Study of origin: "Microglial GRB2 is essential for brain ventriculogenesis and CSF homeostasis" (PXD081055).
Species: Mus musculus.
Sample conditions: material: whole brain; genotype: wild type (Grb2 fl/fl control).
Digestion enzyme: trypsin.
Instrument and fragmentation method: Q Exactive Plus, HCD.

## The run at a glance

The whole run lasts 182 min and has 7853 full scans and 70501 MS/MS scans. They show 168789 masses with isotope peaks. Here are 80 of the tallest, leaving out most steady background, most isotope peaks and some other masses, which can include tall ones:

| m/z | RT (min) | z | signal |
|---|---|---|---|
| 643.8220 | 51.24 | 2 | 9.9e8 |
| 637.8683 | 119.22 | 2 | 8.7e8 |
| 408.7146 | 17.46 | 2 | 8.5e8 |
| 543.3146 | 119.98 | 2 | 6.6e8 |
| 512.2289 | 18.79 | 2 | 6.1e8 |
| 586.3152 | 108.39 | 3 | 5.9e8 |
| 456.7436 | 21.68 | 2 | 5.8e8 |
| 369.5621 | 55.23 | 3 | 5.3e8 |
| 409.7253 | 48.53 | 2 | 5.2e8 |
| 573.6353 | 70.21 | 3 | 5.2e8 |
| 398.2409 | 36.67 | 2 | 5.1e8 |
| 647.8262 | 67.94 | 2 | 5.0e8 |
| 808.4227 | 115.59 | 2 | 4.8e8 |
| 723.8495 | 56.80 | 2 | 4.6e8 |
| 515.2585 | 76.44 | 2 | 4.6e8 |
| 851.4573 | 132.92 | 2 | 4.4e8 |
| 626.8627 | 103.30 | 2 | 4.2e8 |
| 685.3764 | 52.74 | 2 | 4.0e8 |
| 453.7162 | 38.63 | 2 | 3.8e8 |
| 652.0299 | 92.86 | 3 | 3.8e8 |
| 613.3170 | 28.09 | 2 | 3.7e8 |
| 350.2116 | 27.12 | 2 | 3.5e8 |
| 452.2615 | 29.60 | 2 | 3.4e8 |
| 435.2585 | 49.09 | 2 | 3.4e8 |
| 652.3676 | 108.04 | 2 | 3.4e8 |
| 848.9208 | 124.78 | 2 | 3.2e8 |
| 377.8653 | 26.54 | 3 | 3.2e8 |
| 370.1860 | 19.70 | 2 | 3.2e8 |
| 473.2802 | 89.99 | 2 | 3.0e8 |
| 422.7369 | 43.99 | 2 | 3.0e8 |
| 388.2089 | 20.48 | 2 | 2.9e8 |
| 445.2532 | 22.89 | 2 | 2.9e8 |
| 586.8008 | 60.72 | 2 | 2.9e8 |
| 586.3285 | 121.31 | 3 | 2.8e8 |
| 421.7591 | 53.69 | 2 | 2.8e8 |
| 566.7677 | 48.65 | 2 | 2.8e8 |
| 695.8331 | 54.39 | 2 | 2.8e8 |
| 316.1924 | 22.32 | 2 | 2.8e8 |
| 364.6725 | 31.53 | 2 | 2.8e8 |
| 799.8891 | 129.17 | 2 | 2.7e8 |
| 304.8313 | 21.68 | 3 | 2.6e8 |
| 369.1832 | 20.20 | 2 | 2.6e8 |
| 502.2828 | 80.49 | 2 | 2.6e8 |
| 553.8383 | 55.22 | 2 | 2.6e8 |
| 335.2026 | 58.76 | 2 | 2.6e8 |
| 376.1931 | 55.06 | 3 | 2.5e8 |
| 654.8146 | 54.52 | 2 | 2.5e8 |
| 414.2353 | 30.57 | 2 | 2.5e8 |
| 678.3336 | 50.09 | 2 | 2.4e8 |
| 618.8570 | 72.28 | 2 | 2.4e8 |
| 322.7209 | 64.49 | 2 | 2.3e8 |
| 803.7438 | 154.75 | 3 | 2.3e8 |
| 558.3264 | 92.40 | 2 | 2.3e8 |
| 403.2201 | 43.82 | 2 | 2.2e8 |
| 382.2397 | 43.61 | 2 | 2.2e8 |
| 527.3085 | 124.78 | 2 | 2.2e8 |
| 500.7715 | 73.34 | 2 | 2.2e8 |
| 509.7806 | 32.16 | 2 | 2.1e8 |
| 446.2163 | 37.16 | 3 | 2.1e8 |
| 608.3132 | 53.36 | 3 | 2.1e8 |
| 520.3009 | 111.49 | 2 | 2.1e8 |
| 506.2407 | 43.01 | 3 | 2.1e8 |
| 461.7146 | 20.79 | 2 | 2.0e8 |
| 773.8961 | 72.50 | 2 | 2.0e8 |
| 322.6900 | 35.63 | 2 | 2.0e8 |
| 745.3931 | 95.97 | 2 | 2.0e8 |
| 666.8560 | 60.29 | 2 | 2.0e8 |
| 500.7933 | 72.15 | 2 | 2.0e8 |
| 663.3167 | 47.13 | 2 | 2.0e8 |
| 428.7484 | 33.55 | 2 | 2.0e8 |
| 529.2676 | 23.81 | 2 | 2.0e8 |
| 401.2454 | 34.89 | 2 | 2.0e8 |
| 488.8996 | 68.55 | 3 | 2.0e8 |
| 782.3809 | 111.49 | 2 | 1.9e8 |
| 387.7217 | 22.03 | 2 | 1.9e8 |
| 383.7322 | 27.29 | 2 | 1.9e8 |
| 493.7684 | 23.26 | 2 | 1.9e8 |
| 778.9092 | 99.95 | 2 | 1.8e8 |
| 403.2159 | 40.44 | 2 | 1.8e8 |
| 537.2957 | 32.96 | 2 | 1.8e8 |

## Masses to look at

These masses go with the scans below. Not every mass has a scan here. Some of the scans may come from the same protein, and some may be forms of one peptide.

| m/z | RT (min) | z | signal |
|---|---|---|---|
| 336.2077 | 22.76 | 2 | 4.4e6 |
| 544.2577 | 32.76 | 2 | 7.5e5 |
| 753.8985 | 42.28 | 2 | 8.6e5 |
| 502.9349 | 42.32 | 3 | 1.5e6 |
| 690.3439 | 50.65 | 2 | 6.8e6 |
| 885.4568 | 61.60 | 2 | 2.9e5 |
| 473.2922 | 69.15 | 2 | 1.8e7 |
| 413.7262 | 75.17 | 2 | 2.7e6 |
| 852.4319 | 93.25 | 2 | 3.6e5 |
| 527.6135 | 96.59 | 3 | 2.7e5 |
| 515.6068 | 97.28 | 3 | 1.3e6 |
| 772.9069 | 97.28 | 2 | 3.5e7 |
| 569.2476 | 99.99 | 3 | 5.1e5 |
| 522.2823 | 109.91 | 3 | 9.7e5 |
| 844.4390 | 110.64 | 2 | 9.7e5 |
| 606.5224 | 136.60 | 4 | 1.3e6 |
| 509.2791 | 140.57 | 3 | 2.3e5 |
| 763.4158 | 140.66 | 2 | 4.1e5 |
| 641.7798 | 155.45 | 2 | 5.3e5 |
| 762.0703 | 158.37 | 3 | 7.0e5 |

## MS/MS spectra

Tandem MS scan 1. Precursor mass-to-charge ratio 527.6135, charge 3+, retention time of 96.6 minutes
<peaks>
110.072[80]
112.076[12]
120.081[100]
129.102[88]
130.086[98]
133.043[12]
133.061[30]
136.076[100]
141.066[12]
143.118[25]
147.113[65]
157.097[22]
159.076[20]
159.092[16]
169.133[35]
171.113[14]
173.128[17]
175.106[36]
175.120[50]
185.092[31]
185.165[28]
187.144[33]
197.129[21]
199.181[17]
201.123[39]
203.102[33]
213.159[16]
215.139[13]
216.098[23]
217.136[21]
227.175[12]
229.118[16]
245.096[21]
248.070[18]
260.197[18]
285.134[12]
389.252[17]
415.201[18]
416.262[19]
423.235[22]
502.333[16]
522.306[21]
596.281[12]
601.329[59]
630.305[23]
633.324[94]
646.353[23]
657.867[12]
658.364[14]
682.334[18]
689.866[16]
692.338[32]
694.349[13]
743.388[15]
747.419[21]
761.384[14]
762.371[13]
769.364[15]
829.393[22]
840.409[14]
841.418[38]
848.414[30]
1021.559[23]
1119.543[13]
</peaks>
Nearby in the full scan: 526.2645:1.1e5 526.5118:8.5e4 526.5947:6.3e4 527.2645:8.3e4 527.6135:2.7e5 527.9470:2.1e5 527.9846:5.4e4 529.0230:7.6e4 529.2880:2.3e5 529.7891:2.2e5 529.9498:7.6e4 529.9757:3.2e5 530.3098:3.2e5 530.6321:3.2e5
Ion assignments: 120.081 is imm. F, 130.086 is y1-NH3, 633.324 is y10 2+, 129.102 is y1-H2O, 147.113 is y1, 601.329 is y10-CH4SO 2+, 175.106 is a2, 203.102 is b2, 187.144 is y3 2+, 185.092 is b2-H2O, 1021.559 is y8, 260.197 is y2, 689.866 is y11 2+, 658.364 is y11-CH4SO 2+ isotope, 657.867 is y11-CH4SO 2+
Peptide call: TTLPM(+15.99)FDKEELLK
P(correct): 99%
Protein: Branched-chain-amino-acid aminotransferase, cytosolic (Bcat1, P24288)

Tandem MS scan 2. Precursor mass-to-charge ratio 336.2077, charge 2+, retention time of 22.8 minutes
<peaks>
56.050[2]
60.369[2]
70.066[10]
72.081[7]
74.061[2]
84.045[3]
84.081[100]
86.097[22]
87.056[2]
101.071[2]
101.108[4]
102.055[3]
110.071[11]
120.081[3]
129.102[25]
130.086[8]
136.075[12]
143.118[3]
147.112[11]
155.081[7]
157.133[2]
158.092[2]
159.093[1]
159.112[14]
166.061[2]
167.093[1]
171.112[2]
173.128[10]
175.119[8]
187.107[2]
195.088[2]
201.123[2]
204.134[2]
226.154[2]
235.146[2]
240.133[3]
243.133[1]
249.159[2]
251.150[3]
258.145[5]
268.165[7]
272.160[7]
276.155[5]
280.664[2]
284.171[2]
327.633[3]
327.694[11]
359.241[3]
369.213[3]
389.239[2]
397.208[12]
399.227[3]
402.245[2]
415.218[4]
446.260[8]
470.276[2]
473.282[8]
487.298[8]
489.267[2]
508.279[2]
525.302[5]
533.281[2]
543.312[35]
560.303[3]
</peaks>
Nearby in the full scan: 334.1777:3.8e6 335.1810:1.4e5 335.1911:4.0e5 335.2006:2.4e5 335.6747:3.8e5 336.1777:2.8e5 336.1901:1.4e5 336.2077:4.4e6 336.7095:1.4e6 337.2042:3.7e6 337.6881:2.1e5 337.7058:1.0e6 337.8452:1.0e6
Ion assignments: 84.081 is imm. K-NH3, 129.102 is y1-H2O, 86.097 is imm. L/I, 147.112 is y1, 327.694 is parent-NH3 2+, 70.066 is imm. P, 173.128 is a2, 130.086 is y1-NH3, 272.160 is b3, 72.081 is imm. V, 525.302 is b6, 101.108 is imm. K, 369.213 is b4, 201.123 is b2
Peptide call: ISAPGVK
P(correct): 40%
Other possibilities: ASLPGVK (5%)
Protein: AHNAK nucleoprotein (Ahnak, E9Q616), if the peptide is right

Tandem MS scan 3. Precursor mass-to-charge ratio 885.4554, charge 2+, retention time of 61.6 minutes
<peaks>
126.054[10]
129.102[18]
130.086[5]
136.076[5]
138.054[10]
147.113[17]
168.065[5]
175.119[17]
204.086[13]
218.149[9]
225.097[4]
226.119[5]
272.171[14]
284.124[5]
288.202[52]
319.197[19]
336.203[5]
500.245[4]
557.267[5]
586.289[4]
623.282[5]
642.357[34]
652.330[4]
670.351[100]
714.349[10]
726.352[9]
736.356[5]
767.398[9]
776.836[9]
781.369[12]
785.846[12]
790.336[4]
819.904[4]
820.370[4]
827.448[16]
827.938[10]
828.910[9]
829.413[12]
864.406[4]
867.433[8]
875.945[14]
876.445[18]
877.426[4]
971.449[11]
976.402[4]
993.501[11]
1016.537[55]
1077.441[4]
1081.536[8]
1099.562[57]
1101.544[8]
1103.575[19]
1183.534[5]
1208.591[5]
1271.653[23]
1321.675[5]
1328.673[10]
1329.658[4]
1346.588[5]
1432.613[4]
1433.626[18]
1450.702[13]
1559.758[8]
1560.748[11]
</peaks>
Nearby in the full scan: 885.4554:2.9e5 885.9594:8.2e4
Ion assignments: 1016.537 is y10, 288.202 is y2, 642.357 is y6-H2O, 1271.653 is y13, 1103.575 is y11, 876.445 is parent-H2O 2+, 175.119 is y1, 829.413 is y18 2+ isotope, 1328.673 is y14, 828.910 is y18 2+, 1559.758 is y17, 736.356 is b9-H2O, 226.119 is internal GPA, 819.904 is y18-H2O 2+
Peptide call: LPSGSGPASPTTGSAVDIR
P(correct): 90%
Protein: AHNAK nucleoprotein (Ahnak, E9Q616)
Likely co-fragmented peptide: DREVGIPPEQSLETAK, 2+, precursor 884.96. Ions: 147.113 is y1, 218.149 is y2, 319.197 is y3, 500.245 is b4, 557.267 is b5, 670.351 is b6, 767.398 is b7, 993.501 is b9, 1099.562 is y10, 1208.591 is b11, 1321.675 is b12

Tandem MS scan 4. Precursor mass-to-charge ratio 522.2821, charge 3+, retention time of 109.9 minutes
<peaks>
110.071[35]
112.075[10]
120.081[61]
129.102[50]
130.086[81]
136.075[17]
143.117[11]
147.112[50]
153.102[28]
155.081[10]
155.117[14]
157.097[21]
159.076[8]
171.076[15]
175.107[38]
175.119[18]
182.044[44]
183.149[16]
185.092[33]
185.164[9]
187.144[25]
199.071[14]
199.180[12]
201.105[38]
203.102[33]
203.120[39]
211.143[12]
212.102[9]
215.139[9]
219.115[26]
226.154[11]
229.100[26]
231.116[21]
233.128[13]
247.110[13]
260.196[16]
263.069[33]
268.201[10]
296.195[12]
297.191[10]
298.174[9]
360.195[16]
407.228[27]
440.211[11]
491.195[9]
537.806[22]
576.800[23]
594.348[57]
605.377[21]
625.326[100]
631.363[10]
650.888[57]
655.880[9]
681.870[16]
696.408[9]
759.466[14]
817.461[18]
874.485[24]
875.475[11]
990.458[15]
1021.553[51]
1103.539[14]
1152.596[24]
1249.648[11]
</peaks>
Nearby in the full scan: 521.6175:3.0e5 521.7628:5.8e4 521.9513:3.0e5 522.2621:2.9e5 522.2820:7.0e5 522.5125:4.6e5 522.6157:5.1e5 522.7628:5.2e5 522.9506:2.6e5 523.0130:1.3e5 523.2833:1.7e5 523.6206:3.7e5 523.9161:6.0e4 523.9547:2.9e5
Against scan 1, the neutral mass is about 15.99 Da lighter. Shared peaks include scan 1's b2, y1, y2, y3 2+ and y8. Moved by the same mass, divided by the ion's charge: scan 1's y10 2+ to 625.326, y11 2+ to 681.870.
Ion assignments: 625.326 is y10 2+, 130.086 is y1-NH3, 120.081 is imm. F, 1021.553 is y8, 147.112 is y1, 129.102 is y1-H2O, 175.107 is a2, 201.105 is internal PM-CO, 203.102 is b2, 185.092 is b2-H2O, 229.100 is internal PM, 187.144 is y3 2+, 1152.596 is y9, 874.485 is y7, 576.800 is y9 2+, 183.149 is internal LP-CO, 260.196 is y2, 681.870 is y11 2+, 759.466 is y6, 211.143 is internal LP, 1249.648 is y10, 631.363 is y5, 298.174 is b3-H2O, 491.195 is internal PMFD, 215.139 is internal TL
Peptide call: TTLPMFDKEELLK
P(correct): 99%
Protein: Branched-chain-amino-acid aminotransferase, cytosolic (Bcat1, P24288)

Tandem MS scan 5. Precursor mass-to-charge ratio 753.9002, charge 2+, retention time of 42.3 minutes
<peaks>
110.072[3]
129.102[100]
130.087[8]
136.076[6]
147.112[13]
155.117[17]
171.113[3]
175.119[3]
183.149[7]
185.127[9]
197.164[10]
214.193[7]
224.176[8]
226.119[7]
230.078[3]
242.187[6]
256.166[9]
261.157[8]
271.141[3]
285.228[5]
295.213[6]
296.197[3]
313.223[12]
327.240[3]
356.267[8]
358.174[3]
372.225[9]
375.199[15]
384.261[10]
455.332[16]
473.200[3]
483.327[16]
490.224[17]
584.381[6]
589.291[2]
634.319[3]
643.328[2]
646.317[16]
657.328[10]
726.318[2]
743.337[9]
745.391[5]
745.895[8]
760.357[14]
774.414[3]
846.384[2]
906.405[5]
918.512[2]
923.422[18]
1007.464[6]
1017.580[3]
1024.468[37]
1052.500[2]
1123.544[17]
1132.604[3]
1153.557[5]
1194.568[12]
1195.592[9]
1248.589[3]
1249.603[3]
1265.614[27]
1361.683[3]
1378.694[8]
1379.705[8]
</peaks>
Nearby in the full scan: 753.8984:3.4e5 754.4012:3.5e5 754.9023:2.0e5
Ion assignments: 129.102 is y1-H2O, 1024.468 is y9, 1265.614 is y12, 923.422 is y8, 490.224 is y4, 1123.544 is y10, 483.327 is b5, 646.317 is y6, 455.332 is a5, 375.199 is y3, 760.357 is y7, 147.112 is y1, 1194.568 is y11, 313.223 is b3, 384.261 is b4, 185.127 is internal LA, 743.337 is y7-NH3, 256.166 is internal LAA, 261.157 is y2, 224.176 is b2-H2O, 356.267 is a4, 1379.705 is y13 isotope, 130.087 is y1-NH3, 745.895 is parent-NH3 2+ isotope, 1378.694 is y13, 214.193 is a2, 295.213 is b3-H2O, 136.076 is imm. Y, 584.381 is b6, 242.187 is b2, 745.391 is parent-NH3 2+, 906.405 is y8-NH3, 285.228 is a3, 358.174 is y3-NH3, 1132.604 is b11, 1017.580 is b10, 473.200 is y4-NH3, 1361.683 is y13-NH3, 1249.603 is y12-NH3 isotope, 1248.589 is y12-NH3, 296.197 is b3-NH3, 230.078 is internal DN, 171.113 is internal AV, 271.141 is internal NGV, 918.512 is b9, 589.291 is y5
Peptide call: KLAAVTYNGVDNNK
P(correct): 99%
Protein: Septin-7 (Septin7, O55131)

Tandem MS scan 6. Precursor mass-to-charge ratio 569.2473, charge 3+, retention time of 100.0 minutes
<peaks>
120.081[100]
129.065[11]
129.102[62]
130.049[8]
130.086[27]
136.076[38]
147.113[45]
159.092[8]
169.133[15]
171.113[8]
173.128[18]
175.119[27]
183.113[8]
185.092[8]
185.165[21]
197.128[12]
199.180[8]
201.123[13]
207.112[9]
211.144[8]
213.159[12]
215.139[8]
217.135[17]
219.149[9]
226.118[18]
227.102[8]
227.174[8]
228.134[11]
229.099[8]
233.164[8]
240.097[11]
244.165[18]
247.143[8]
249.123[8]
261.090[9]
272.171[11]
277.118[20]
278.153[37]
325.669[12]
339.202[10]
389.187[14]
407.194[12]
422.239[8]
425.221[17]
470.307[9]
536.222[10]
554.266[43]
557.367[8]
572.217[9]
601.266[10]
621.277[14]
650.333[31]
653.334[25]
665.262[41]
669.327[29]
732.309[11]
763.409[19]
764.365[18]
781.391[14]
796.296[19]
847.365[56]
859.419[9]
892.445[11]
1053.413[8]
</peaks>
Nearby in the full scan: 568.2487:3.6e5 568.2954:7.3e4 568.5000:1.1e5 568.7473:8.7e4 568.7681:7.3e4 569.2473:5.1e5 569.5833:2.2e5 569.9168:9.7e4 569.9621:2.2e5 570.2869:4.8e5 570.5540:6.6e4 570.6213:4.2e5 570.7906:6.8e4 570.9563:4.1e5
Ion assignments: 120.081 is imm. F, 129.102 is y1-H2O, 147.113 is y1, 554.266 is y4, 665.262 is b5, 278.153 is y2, 130.086 is y1-NH3, 653.334 is y5, 796.296 is b6, 764.365 is y6-NH3, 389.187 is b3, 781.391 is y6, 407.194 is y3, 732.309 is b6-CH4SO, 601.266 is b5-CH4SO, 536.222 is b4, 1053.413 is b8
Peptide call: KMEM(+15.99)EMEQVFEMK
P(correct): 65%
Other possibilities: KM(+15.99)EMEMEQVFEMK (35%)
Protein: Septin-7 (Septin7, O55131)

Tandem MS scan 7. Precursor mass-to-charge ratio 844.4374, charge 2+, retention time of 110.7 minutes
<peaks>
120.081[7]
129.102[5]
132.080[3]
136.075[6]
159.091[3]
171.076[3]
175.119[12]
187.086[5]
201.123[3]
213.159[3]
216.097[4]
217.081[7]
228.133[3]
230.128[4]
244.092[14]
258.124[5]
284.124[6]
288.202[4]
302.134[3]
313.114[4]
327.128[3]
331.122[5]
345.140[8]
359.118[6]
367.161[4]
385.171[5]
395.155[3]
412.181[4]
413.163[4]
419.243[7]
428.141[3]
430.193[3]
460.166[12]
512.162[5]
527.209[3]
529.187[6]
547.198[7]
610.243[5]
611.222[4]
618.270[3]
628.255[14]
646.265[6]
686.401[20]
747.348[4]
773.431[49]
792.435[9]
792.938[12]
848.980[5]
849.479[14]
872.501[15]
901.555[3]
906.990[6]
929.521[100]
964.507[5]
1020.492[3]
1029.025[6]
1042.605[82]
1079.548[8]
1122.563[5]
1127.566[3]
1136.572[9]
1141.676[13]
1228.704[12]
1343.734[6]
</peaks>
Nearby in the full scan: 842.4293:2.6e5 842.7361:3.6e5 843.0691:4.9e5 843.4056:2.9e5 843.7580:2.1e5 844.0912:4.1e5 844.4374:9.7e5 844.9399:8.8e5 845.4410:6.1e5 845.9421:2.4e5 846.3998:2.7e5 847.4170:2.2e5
Ion assignments: 929.521 is y9, 1042.605 is y10, 773.431 is y7, 686.401 is y6, 872.501 is y8, 244.092 is internal DQ, 628.255 is b6-H2O, 1141.676 is y11, 175.119 is y1, 460.166 is b4, 1228.704 is y12, 345.140 is b3, 217.081 is b2, 547.198 is b5, 419.243 is y3, 646.265 is b6, 529.187 is b5-H2O, 359.118 is internal DQD, 1343.734 is y13, 284.124 is internal DSV-H2O, 331.122 is internal QDS, 313.114 is internal QDS-H2O, 288.202 is y2, 216.097 is internal DQ-CO, 618.270 is a6, 327.128 is b3-H2O, 302.134 is internal DSV, 213.159 is internal VI, 430.193 is internal QDSV
Peptide call: TDQDSVIGVSPAVMIR
P(correct): 99%
Protein: MAP kinase-activating death domain protein (Madd, Q80U28)

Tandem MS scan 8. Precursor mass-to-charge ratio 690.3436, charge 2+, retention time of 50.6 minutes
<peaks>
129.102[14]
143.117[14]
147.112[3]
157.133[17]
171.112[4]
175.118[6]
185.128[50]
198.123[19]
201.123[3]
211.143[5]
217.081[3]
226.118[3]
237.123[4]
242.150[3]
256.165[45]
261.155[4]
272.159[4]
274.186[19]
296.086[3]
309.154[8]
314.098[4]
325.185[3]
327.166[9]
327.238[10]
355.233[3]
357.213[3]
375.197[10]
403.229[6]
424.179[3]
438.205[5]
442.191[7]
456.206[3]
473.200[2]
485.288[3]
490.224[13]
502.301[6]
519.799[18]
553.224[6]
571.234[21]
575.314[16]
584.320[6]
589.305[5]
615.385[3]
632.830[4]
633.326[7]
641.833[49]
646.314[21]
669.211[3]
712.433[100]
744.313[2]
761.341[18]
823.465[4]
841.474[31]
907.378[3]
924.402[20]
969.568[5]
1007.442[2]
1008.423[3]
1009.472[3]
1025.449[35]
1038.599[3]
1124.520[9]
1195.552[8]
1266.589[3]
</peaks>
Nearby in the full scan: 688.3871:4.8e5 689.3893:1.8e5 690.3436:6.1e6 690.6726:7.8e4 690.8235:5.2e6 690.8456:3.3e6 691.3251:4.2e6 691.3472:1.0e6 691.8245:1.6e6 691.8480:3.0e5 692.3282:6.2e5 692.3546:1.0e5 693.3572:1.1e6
Relative to scan 5, this peptide measures about 127.11 Da lighter. The peaks in common include scan 5's y1, y2, y3, y4 and y6.
Ion assignments: 185.128 is b2, 256.165 is b3, 1025.449 is y9, 646.314 is y6, 924.402 is y8, 761.341 is y7, 157.133 is a2, 129.102 is y1-H2O, 490.224 is y4, 375.197 is y3, 327.238 is a4, 1124.520 is y10, 1195.552 is y11, 272.159 is internal AVT, 261.155 is y2, 355.233 is b4, 1008.423 is y9-NH3, 242.150 is internal AAV, 1266.589 is y12, 907.378 is y8-NH3, 147.112 is y1, 1007.442 is y9-H2O, 473.200 is y4-NH3, 744.313 is y7-NH3
Peptide call: LAAVTYN(+0.98)GVDNNK
P(correct): 99%
Protein: Septin-7 (Septin7, O55131)

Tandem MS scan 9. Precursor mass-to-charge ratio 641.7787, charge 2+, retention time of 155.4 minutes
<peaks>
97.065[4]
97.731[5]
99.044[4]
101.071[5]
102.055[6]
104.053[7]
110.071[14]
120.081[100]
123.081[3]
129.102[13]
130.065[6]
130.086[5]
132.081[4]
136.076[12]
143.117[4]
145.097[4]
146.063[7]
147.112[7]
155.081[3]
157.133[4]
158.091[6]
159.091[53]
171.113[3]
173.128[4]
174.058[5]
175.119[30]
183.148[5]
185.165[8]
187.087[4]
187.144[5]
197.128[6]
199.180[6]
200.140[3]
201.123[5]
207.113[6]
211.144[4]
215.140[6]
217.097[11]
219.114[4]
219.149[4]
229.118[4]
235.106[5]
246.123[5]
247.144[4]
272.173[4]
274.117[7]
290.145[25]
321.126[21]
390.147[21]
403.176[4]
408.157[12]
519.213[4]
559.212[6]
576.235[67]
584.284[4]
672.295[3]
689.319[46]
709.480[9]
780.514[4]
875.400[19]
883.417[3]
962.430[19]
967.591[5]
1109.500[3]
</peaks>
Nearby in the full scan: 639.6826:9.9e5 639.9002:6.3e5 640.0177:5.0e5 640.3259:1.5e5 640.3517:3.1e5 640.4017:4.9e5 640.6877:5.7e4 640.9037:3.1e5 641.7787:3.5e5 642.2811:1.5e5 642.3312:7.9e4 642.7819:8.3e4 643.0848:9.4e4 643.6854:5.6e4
Ion assignments: 120.081 is imm. F, 576.235 is y5, 159.091 is imm. W, 689.319 is y6, 175.119 is y1, 290.145 is y2, 321.126 is b2, 390.147 is b3-H2O, 962.430 is y8, 875.400 is y7, 408.157 is b3, 217.097 is internal FS-H2O, 104.053 is imm. M, 146.063 is a1, 274.117 is internal SW, 158.091 is y1-NH3, 559.212 is y5-NH3, 207.113 is internal FS-CO, 174.058 is b1, 235.106 is internal FS, 246.123 is internal SW-CO, 143.117 is internal LG-CO, 519.213 is y4, 171.113 is internal LG, 1109.500 is y9, 672.295 is y6-NH3
Peptide call: (+42.01)-MFSWLGNDDR
P(correct): 99%
Protein: EH domain-containing protein 3 (Ehd3, Q9QXY6)

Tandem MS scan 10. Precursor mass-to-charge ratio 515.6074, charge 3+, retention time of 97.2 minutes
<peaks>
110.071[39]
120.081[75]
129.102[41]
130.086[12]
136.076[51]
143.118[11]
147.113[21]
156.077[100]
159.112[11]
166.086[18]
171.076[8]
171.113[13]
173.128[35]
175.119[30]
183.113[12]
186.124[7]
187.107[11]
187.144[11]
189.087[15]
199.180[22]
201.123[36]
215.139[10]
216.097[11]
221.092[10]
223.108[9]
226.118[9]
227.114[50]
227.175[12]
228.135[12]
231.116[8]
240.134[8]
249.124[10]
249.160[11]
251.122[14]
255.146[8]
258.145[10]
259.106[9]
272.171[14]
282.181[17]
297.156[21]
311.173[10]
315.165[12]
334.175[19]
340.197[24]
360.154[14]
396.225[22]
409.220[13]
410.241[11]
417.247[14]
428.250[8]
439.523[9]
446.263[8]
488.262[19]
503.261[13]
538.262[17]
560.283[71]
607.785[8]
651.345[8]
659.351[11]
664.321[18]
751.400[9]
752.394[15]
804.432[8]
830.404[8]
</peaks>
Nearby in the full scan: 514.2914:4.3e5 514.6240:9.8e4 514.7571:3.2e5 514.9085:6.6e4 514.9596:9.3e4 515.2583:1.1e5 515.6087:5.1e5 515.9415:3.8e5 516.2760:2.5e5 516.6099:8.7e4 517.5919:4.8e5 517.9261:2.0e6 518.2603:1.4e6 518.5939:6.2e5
Ion assignments: 156.077 is y1, 560.283 is y5, 136.076 is imm. Y, 227.114 is y2, 110.071 is imm. H, 201.123 is b2, 173.128 is a2, 340.197 is y3, 334.175 is internal GYL, 282.181 is b3-H2O, 189.087 is internal TS, 360.154 is internal TSGN, 503.261 is y4, 171.113 is internal VA, 183.113 is b2-H2O, 228.135 is internal VAG, 315.165 is internal SVAG, 159.112 is internal SV-CO, 187.107 is internal SV, 659.351 is y6, 143.118 is internal VA-CO, 410.241 is b5-H2O, 258.145 is internal SVA, 221.092 is internal GY, 259.106 is internal SGN, 171.076 is internal TS-H2O, 428.250 is b5, 240.134 is internal SVA-H2O
Peptide call: ISVAGVTSGNVGYLAH
P(correct): 99%
Protein: Aspartate aminotransferase, mitochondrial (Got2, P05202)

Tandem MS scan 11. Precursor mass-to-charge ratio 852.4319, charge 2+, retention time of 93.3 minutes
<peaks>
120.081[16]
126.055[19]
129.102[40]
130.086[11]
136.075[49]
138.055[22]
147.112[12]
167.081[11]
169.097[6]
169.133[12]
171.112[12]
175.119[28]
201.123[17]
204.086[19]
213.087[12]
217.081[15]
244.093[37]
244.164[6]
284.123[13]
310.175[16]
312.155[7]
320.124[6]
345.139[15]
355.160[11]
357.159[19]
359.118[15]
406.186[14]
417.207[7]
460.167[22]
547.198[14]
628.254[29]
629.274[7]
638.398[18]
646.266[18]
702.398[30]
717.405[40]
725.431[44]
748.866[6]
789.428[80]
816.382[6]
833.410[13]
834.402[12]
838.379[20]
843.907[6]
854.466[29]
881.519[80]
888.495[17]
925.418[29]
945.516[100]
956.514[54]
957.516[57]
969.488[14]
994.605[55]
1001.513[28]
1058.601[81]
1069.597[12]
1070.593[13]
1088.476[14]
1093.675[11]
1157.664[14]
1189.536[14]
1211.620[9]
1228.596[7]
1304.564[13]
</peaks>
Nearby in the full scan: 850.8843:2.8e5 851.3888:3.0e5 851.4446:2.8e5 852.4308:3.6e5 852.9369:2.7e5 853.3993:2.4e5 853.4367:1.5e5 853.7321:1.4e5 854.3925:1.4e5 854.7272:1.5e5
Compared with scan 7, this peptide measures about 15.99 Da heavier. The peaks in common include scan 7's b2, b3, b4, b5, b6 and y1. Moved by the same mass: that scan's y6 to 702.398, y7 to 789.428, y8 to 888.495, y9 to 945.516, y10 to 1058.601.
Ion assignments: 945.516 is y9, 1058.601 is y10, 881.519 is y9-CH4SO, 789.428 is y7, 994.605 is y10-CH4SO, 725.431 is y7-CH4SO, 702.398 is y6, 628.254 is b6-H2O, 175.119 is y1, 460.167 is b4, 638.398 is y6-CH4SO, 646.266 is b6, 888.495 is y8, 359.118 is internal DQD, 345.139 is b3, 217.081 is b2, 547.198 is b5, 1157.664 is y11, 1093.675 is y11-CH4SO
Peptide call: TDQDSVIGVSPAVM(+15.99)IR
P(correct): 99%
Protein: MAP kinase-activating death domain protein (Madd, Q80U28)

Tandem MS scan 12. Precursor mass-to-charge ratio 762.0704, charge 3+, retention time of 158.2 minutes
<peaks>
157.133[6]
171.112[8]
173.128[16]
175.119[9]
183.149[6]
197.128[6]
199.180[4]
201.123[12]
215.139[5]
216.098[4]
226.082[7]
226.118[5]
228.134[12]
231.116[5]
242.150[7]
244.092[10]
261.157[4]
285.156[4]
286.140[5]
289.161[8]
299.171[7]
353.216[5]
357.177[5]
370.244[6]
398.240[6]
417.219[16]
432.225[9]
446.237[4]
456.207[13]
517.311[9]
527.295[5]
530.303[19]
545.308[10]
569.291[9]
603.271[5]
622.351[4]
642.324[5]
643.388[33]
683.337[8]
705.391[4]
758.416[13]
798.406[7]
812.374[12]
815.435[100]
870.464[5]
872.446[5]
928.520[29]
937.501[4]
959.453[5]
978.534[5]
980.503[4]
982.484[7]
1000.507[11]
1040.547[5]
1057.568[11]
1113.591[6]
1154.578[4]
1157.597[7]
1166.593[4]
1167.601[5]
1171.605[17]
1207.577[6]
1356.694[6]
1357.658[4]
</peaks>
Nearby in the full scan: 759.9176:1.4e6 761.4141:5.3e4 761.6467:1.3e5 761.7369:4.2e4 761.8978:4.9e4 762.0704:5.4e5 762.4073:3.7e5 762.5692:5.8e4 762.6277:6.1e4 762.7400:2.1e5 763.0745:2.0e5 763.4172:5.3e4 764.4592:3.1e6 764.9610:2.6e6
Ion assignments: 815.435 is y7, 643.388 is y5, 928.520 is y8, 530.303 is y4, 1171.605 is y10, 417.219 is y3, 456.207 is internal PTEQ, 758.416 is y6, 228.134 is internal IN, 1000.507 is b10, 1057.568 is y9, 244.092 is internal NE, 545.308 is b6, 517.311 is a6, 175.119 is y1, 569.291 is internal PTEQI, 289.161 is y2, 171.112 is internal GI, 683.337 is internal PTEQIN, 798.406 is y7-NH3, 226.082 is internal NE-H2O, 242.150 is internal QI, 299.171 is internal GIGA, 370.244 is a5, 398.240 is b5, 1113.591 is b11, 527.295 is b6-H2O, 286.140 is internal IGD, 872.446 is b9, 357.177 is internal INE, 1154.578 is y10-NH3, 216.098 is internal NE-CO
Peptide call: VGIGAFPTEQINEIGDLLQNR
P(correct): 99%
Protein: Adenylosuccinate synthetase isozyme 1 (Adss1, P28650)

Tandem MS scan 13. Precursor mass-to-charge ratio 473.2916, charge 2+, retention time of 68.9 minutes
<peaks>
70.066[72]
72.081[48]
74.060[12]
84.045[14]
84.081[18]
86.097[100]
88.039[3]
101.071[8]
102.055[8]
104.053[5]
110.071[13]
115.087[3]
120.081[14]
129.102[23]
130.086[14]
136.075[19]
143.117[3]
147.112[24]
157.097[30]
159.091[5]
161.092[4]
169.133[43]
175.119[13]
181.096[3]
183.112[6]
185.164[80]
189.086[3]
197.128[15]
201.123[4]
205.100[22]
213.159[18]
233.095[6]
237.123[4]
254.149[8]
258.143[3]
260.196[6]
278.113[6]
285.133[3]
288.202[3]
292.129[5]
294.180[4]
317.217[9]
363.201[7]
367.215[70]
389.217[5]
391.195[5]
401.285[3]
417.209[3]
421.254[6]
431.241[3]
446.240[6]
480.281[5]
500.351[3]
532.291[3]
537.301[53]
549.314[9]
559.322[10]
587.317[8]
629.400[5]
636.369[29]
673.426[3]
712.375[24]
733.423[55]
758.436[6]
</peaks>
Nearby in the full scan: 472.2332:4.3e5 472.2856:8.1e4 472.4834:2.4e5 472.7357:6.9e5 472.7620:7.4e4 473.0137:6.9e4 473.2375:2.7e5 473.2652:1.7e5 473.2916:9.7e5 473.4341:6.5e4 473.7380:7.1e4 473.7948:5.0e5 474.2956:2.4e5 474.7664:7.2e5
Ion assignments: 86.097 is imm. L/I, 185.164 is a2, 70.066 is imm. P, 367.215 is y7 2+, 733.423 is y7, 537.301 is y5, 72.081 is imm. V, 169.133 is internal VP-CO, 157.097 is internal VG, 636.369 is y6, 147.112 is y1, 129.102 is y1-H2O, 136.075 is imm. Y, 213.159 is b2, 84.081 is imm. K-NH3, 197.128 is internal VP, 130.086 is y1-NH3, 317.217 is y3, 587.317 is internal PVGYGI, 254.149 is internal PVG, 278.113 is internal GYG, 260.196 is y2, 480.281 is y4, 391.195 is internal GYGI, 417.209 is internal PVGY
Peptide call: LVPVGYGIK
P(correct): 99%
Protein: Elongation factor 1-beta (Eef1b, O70251)

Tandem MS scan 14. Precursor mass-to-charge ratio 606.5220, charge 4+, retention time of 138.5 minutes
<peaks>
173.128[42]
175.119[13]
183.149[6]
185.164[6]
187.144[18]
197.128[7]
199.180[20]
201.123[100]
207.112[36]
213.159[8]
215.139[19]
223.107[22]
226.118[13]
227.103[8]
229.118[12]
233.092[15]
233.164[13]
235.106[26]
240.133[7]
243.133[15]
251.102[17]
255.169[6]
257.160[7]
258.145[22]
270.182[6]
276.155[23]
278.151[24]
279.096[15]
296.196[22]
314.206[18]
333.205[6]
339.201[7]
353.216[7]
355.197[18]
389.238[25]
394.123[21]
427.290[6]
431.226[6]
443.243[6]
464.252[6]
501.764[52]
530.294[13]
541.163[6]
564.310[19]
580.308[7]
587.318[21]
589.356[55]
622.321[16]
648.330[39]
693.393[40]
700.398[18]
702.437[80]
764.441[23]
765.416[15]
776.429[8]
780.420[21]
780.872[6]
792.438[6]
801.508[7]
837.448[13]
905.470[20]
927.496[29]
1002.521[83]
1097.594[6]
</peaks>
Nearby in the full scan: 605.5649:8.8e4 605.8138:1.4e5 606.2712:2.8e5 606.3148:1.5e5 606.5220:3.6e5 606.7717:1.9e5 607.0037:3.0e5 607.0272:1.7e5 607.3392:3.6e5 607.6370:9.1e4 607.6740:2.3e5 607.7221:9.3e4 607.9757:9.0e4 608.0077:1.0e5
Ion assignments: none
Peptide call: unknown

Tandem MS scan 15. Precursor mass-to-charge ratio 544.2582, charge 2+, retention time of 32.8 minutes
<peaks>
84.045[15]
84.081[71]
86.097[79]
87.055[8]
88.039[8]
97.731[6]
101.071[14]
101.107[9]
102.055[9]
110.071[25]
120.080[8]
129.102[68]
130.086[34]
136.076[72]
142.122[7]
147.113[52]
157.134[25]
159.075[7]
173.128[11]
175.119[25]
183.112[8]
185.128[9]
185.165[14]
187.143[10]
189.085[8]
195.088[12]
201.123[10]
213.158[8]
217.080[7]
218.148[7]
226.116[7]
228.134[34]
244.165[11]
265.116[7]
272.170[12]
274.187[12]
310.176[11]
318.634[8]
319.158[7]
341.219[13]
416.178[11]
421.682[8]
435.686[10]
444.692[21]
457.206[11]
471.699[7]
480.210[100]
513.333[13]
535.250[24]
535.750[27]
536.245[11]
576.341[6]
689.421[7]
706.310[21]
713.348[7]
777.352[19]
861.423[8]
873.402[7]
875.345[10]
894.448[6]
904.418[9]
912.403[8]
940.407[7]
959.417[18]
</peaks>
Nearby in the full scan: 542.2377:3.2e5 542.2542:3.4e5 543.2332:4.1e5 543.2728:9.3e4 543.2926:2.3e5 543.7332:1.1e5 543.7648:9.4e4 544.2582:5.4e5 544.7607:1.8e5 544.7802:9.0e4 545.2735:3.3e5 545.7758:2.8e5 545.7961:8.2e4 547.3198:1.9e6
Ion assignments: 86.097 is imm. L/I, 136.076 is imm. Y, 84.081 is imm. K-NH3, 129.102 is y1-H2O, 147.113 is y1, 130.086 is y1-NH3, 535.750 is parent-NH3 2+, 535.250 is parent-H2O 2+, 84.045 is imm. Q-NH3, 101.071 is imm. Q, 185.165 is a2, 341.219 is b4, 875.345 is y8, 201.123 is y2-NH3, 101.107 is imm. K, 213.158 is b2, 218.148 is y2
Peptide call: VLAGQEYAAK and a calcium ion in place of two protons (+37.947 Da), position not fixed by the fragments
P(correct): 40%
Protein: Calcium/calmodulin-dependent protein kinase type II subunit alpha (Camk2a, P11798), if the peptide is right

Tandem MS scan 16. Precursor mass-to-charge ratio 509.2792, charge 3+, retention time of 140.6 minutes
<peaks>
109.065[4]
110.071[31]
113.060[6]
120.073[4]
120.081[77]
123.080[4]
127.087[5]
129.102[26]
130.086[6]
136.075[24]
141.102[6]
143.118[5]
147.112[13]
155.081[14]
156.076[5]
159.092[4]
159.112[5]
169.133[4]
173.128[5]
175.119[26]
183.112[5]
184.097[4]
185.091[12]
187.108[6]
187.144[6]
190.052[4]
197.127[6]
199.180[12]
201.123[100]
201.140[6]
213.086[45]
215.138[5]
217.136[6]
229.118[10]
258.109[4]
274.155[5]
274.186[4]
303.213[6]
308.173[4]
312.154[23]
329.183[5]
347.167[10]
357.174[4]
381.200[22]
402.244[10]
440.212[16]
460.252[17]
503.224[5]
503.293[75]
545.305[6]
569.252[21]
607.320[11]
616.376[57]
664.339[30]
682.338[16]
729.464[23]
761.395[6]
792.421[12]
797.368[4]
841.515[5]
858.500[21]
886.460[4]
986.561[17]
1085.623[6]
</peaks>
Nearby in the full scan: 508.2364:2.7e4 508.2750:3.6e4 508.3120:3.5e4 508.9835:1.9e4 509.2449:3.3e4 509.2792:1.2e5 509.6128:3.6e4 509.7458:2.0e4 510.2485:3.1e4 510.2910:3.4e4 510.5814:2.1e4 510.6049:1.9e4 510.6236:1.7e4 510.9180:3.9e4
Ion assignments: 201.123 is a2, 503.293 is y4, 616.376 is y5, 175.119 is y1, 729.464 is y6, 312.154 is internal PDV, 569.252 is internal PDVQE, 858.500 is y7, 986.561 is y8, 440.212 is internal PDVQ, 682.338 is internal PDVQEL, 229.118 is b2, 402.244 is y3, 1085.623 is y9, 329.183 is internal TQV, 274.186 is y2, 797.368 is b7, 357.174 is internal VQE
Peptide call: DLPDVQELITQVR
P(correct): 99%
Protein: Signal recognition particle subunit SRP68 (Srp68, Q8BMA6)

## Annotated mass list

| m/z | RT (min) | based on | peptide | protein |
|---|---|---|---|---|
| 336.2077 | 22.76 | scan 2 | ISAPGVK (only a guess) | Ahnak, if the peptide is right |
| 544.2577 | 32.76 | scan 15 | VLAGQEYAAK with a calcium ion in place of two protons (+37.947 Da) (unlocalised) (only a guess) | Camk2a, if the peptide is right |
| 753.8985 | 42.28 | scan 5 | KLAAVTYNGVDNNK | Septin7 |
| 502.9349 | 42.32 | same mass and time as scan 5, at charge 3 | KLAAVTYNGVDNNK | Septin7 |
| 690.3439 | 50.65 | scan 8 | LAAVTYN(+0.98)GVDNNK | Septin7 |
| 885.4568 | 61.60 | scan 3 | LPSGSGPASPTTGSAVDIR | Ahnak |
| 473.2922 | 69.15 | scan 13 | LVPVGYGIK | Eef1b |
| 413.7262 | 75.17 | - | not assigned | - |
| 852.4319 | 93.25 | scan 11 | TDQDSVIGVSPAVM(+15.99)IR | Madd |
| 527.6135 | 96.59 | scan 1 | TTLPM(+15.99)FDKEELLK | Bcat1 |
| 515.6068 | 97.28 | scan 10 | ISVAGVTSGNVGYLAH | Got2 |
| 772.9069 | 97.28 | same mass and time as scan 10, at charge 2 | ISVAGVTSGNVGYLAH | Got2 |
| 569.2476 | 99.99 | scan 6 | KMEM(+15.99)EMEQVFEMK (site uncertain) | Septin7 |
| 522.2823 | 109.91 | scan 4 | TTLPMFDKEELLK | Bcat1 |
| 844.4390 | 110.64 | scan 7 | TDQDSVIGVSPAVMIR | Madd |
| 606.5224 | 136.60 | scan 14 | not assigned | - |
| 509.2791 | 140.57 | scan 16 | DLPDVQELITQVR | Srp68 |
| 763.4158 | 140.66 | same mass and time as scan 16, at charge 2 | DLPDVQELITQVR | Srp68 |
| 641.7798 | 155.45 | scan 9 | (+42.01)-MFSWLGNDDR | Ehd3 |
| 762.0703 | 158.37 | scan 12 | VGIGAFPTEQINEIGDLLQNR | Adss1 |

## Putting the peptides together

- Scans 5, 6 and 8: 3 peptides of Septin-7 (Septin7, O55131). These scans cover residues 312-325 and 351-363 of its 436 residues.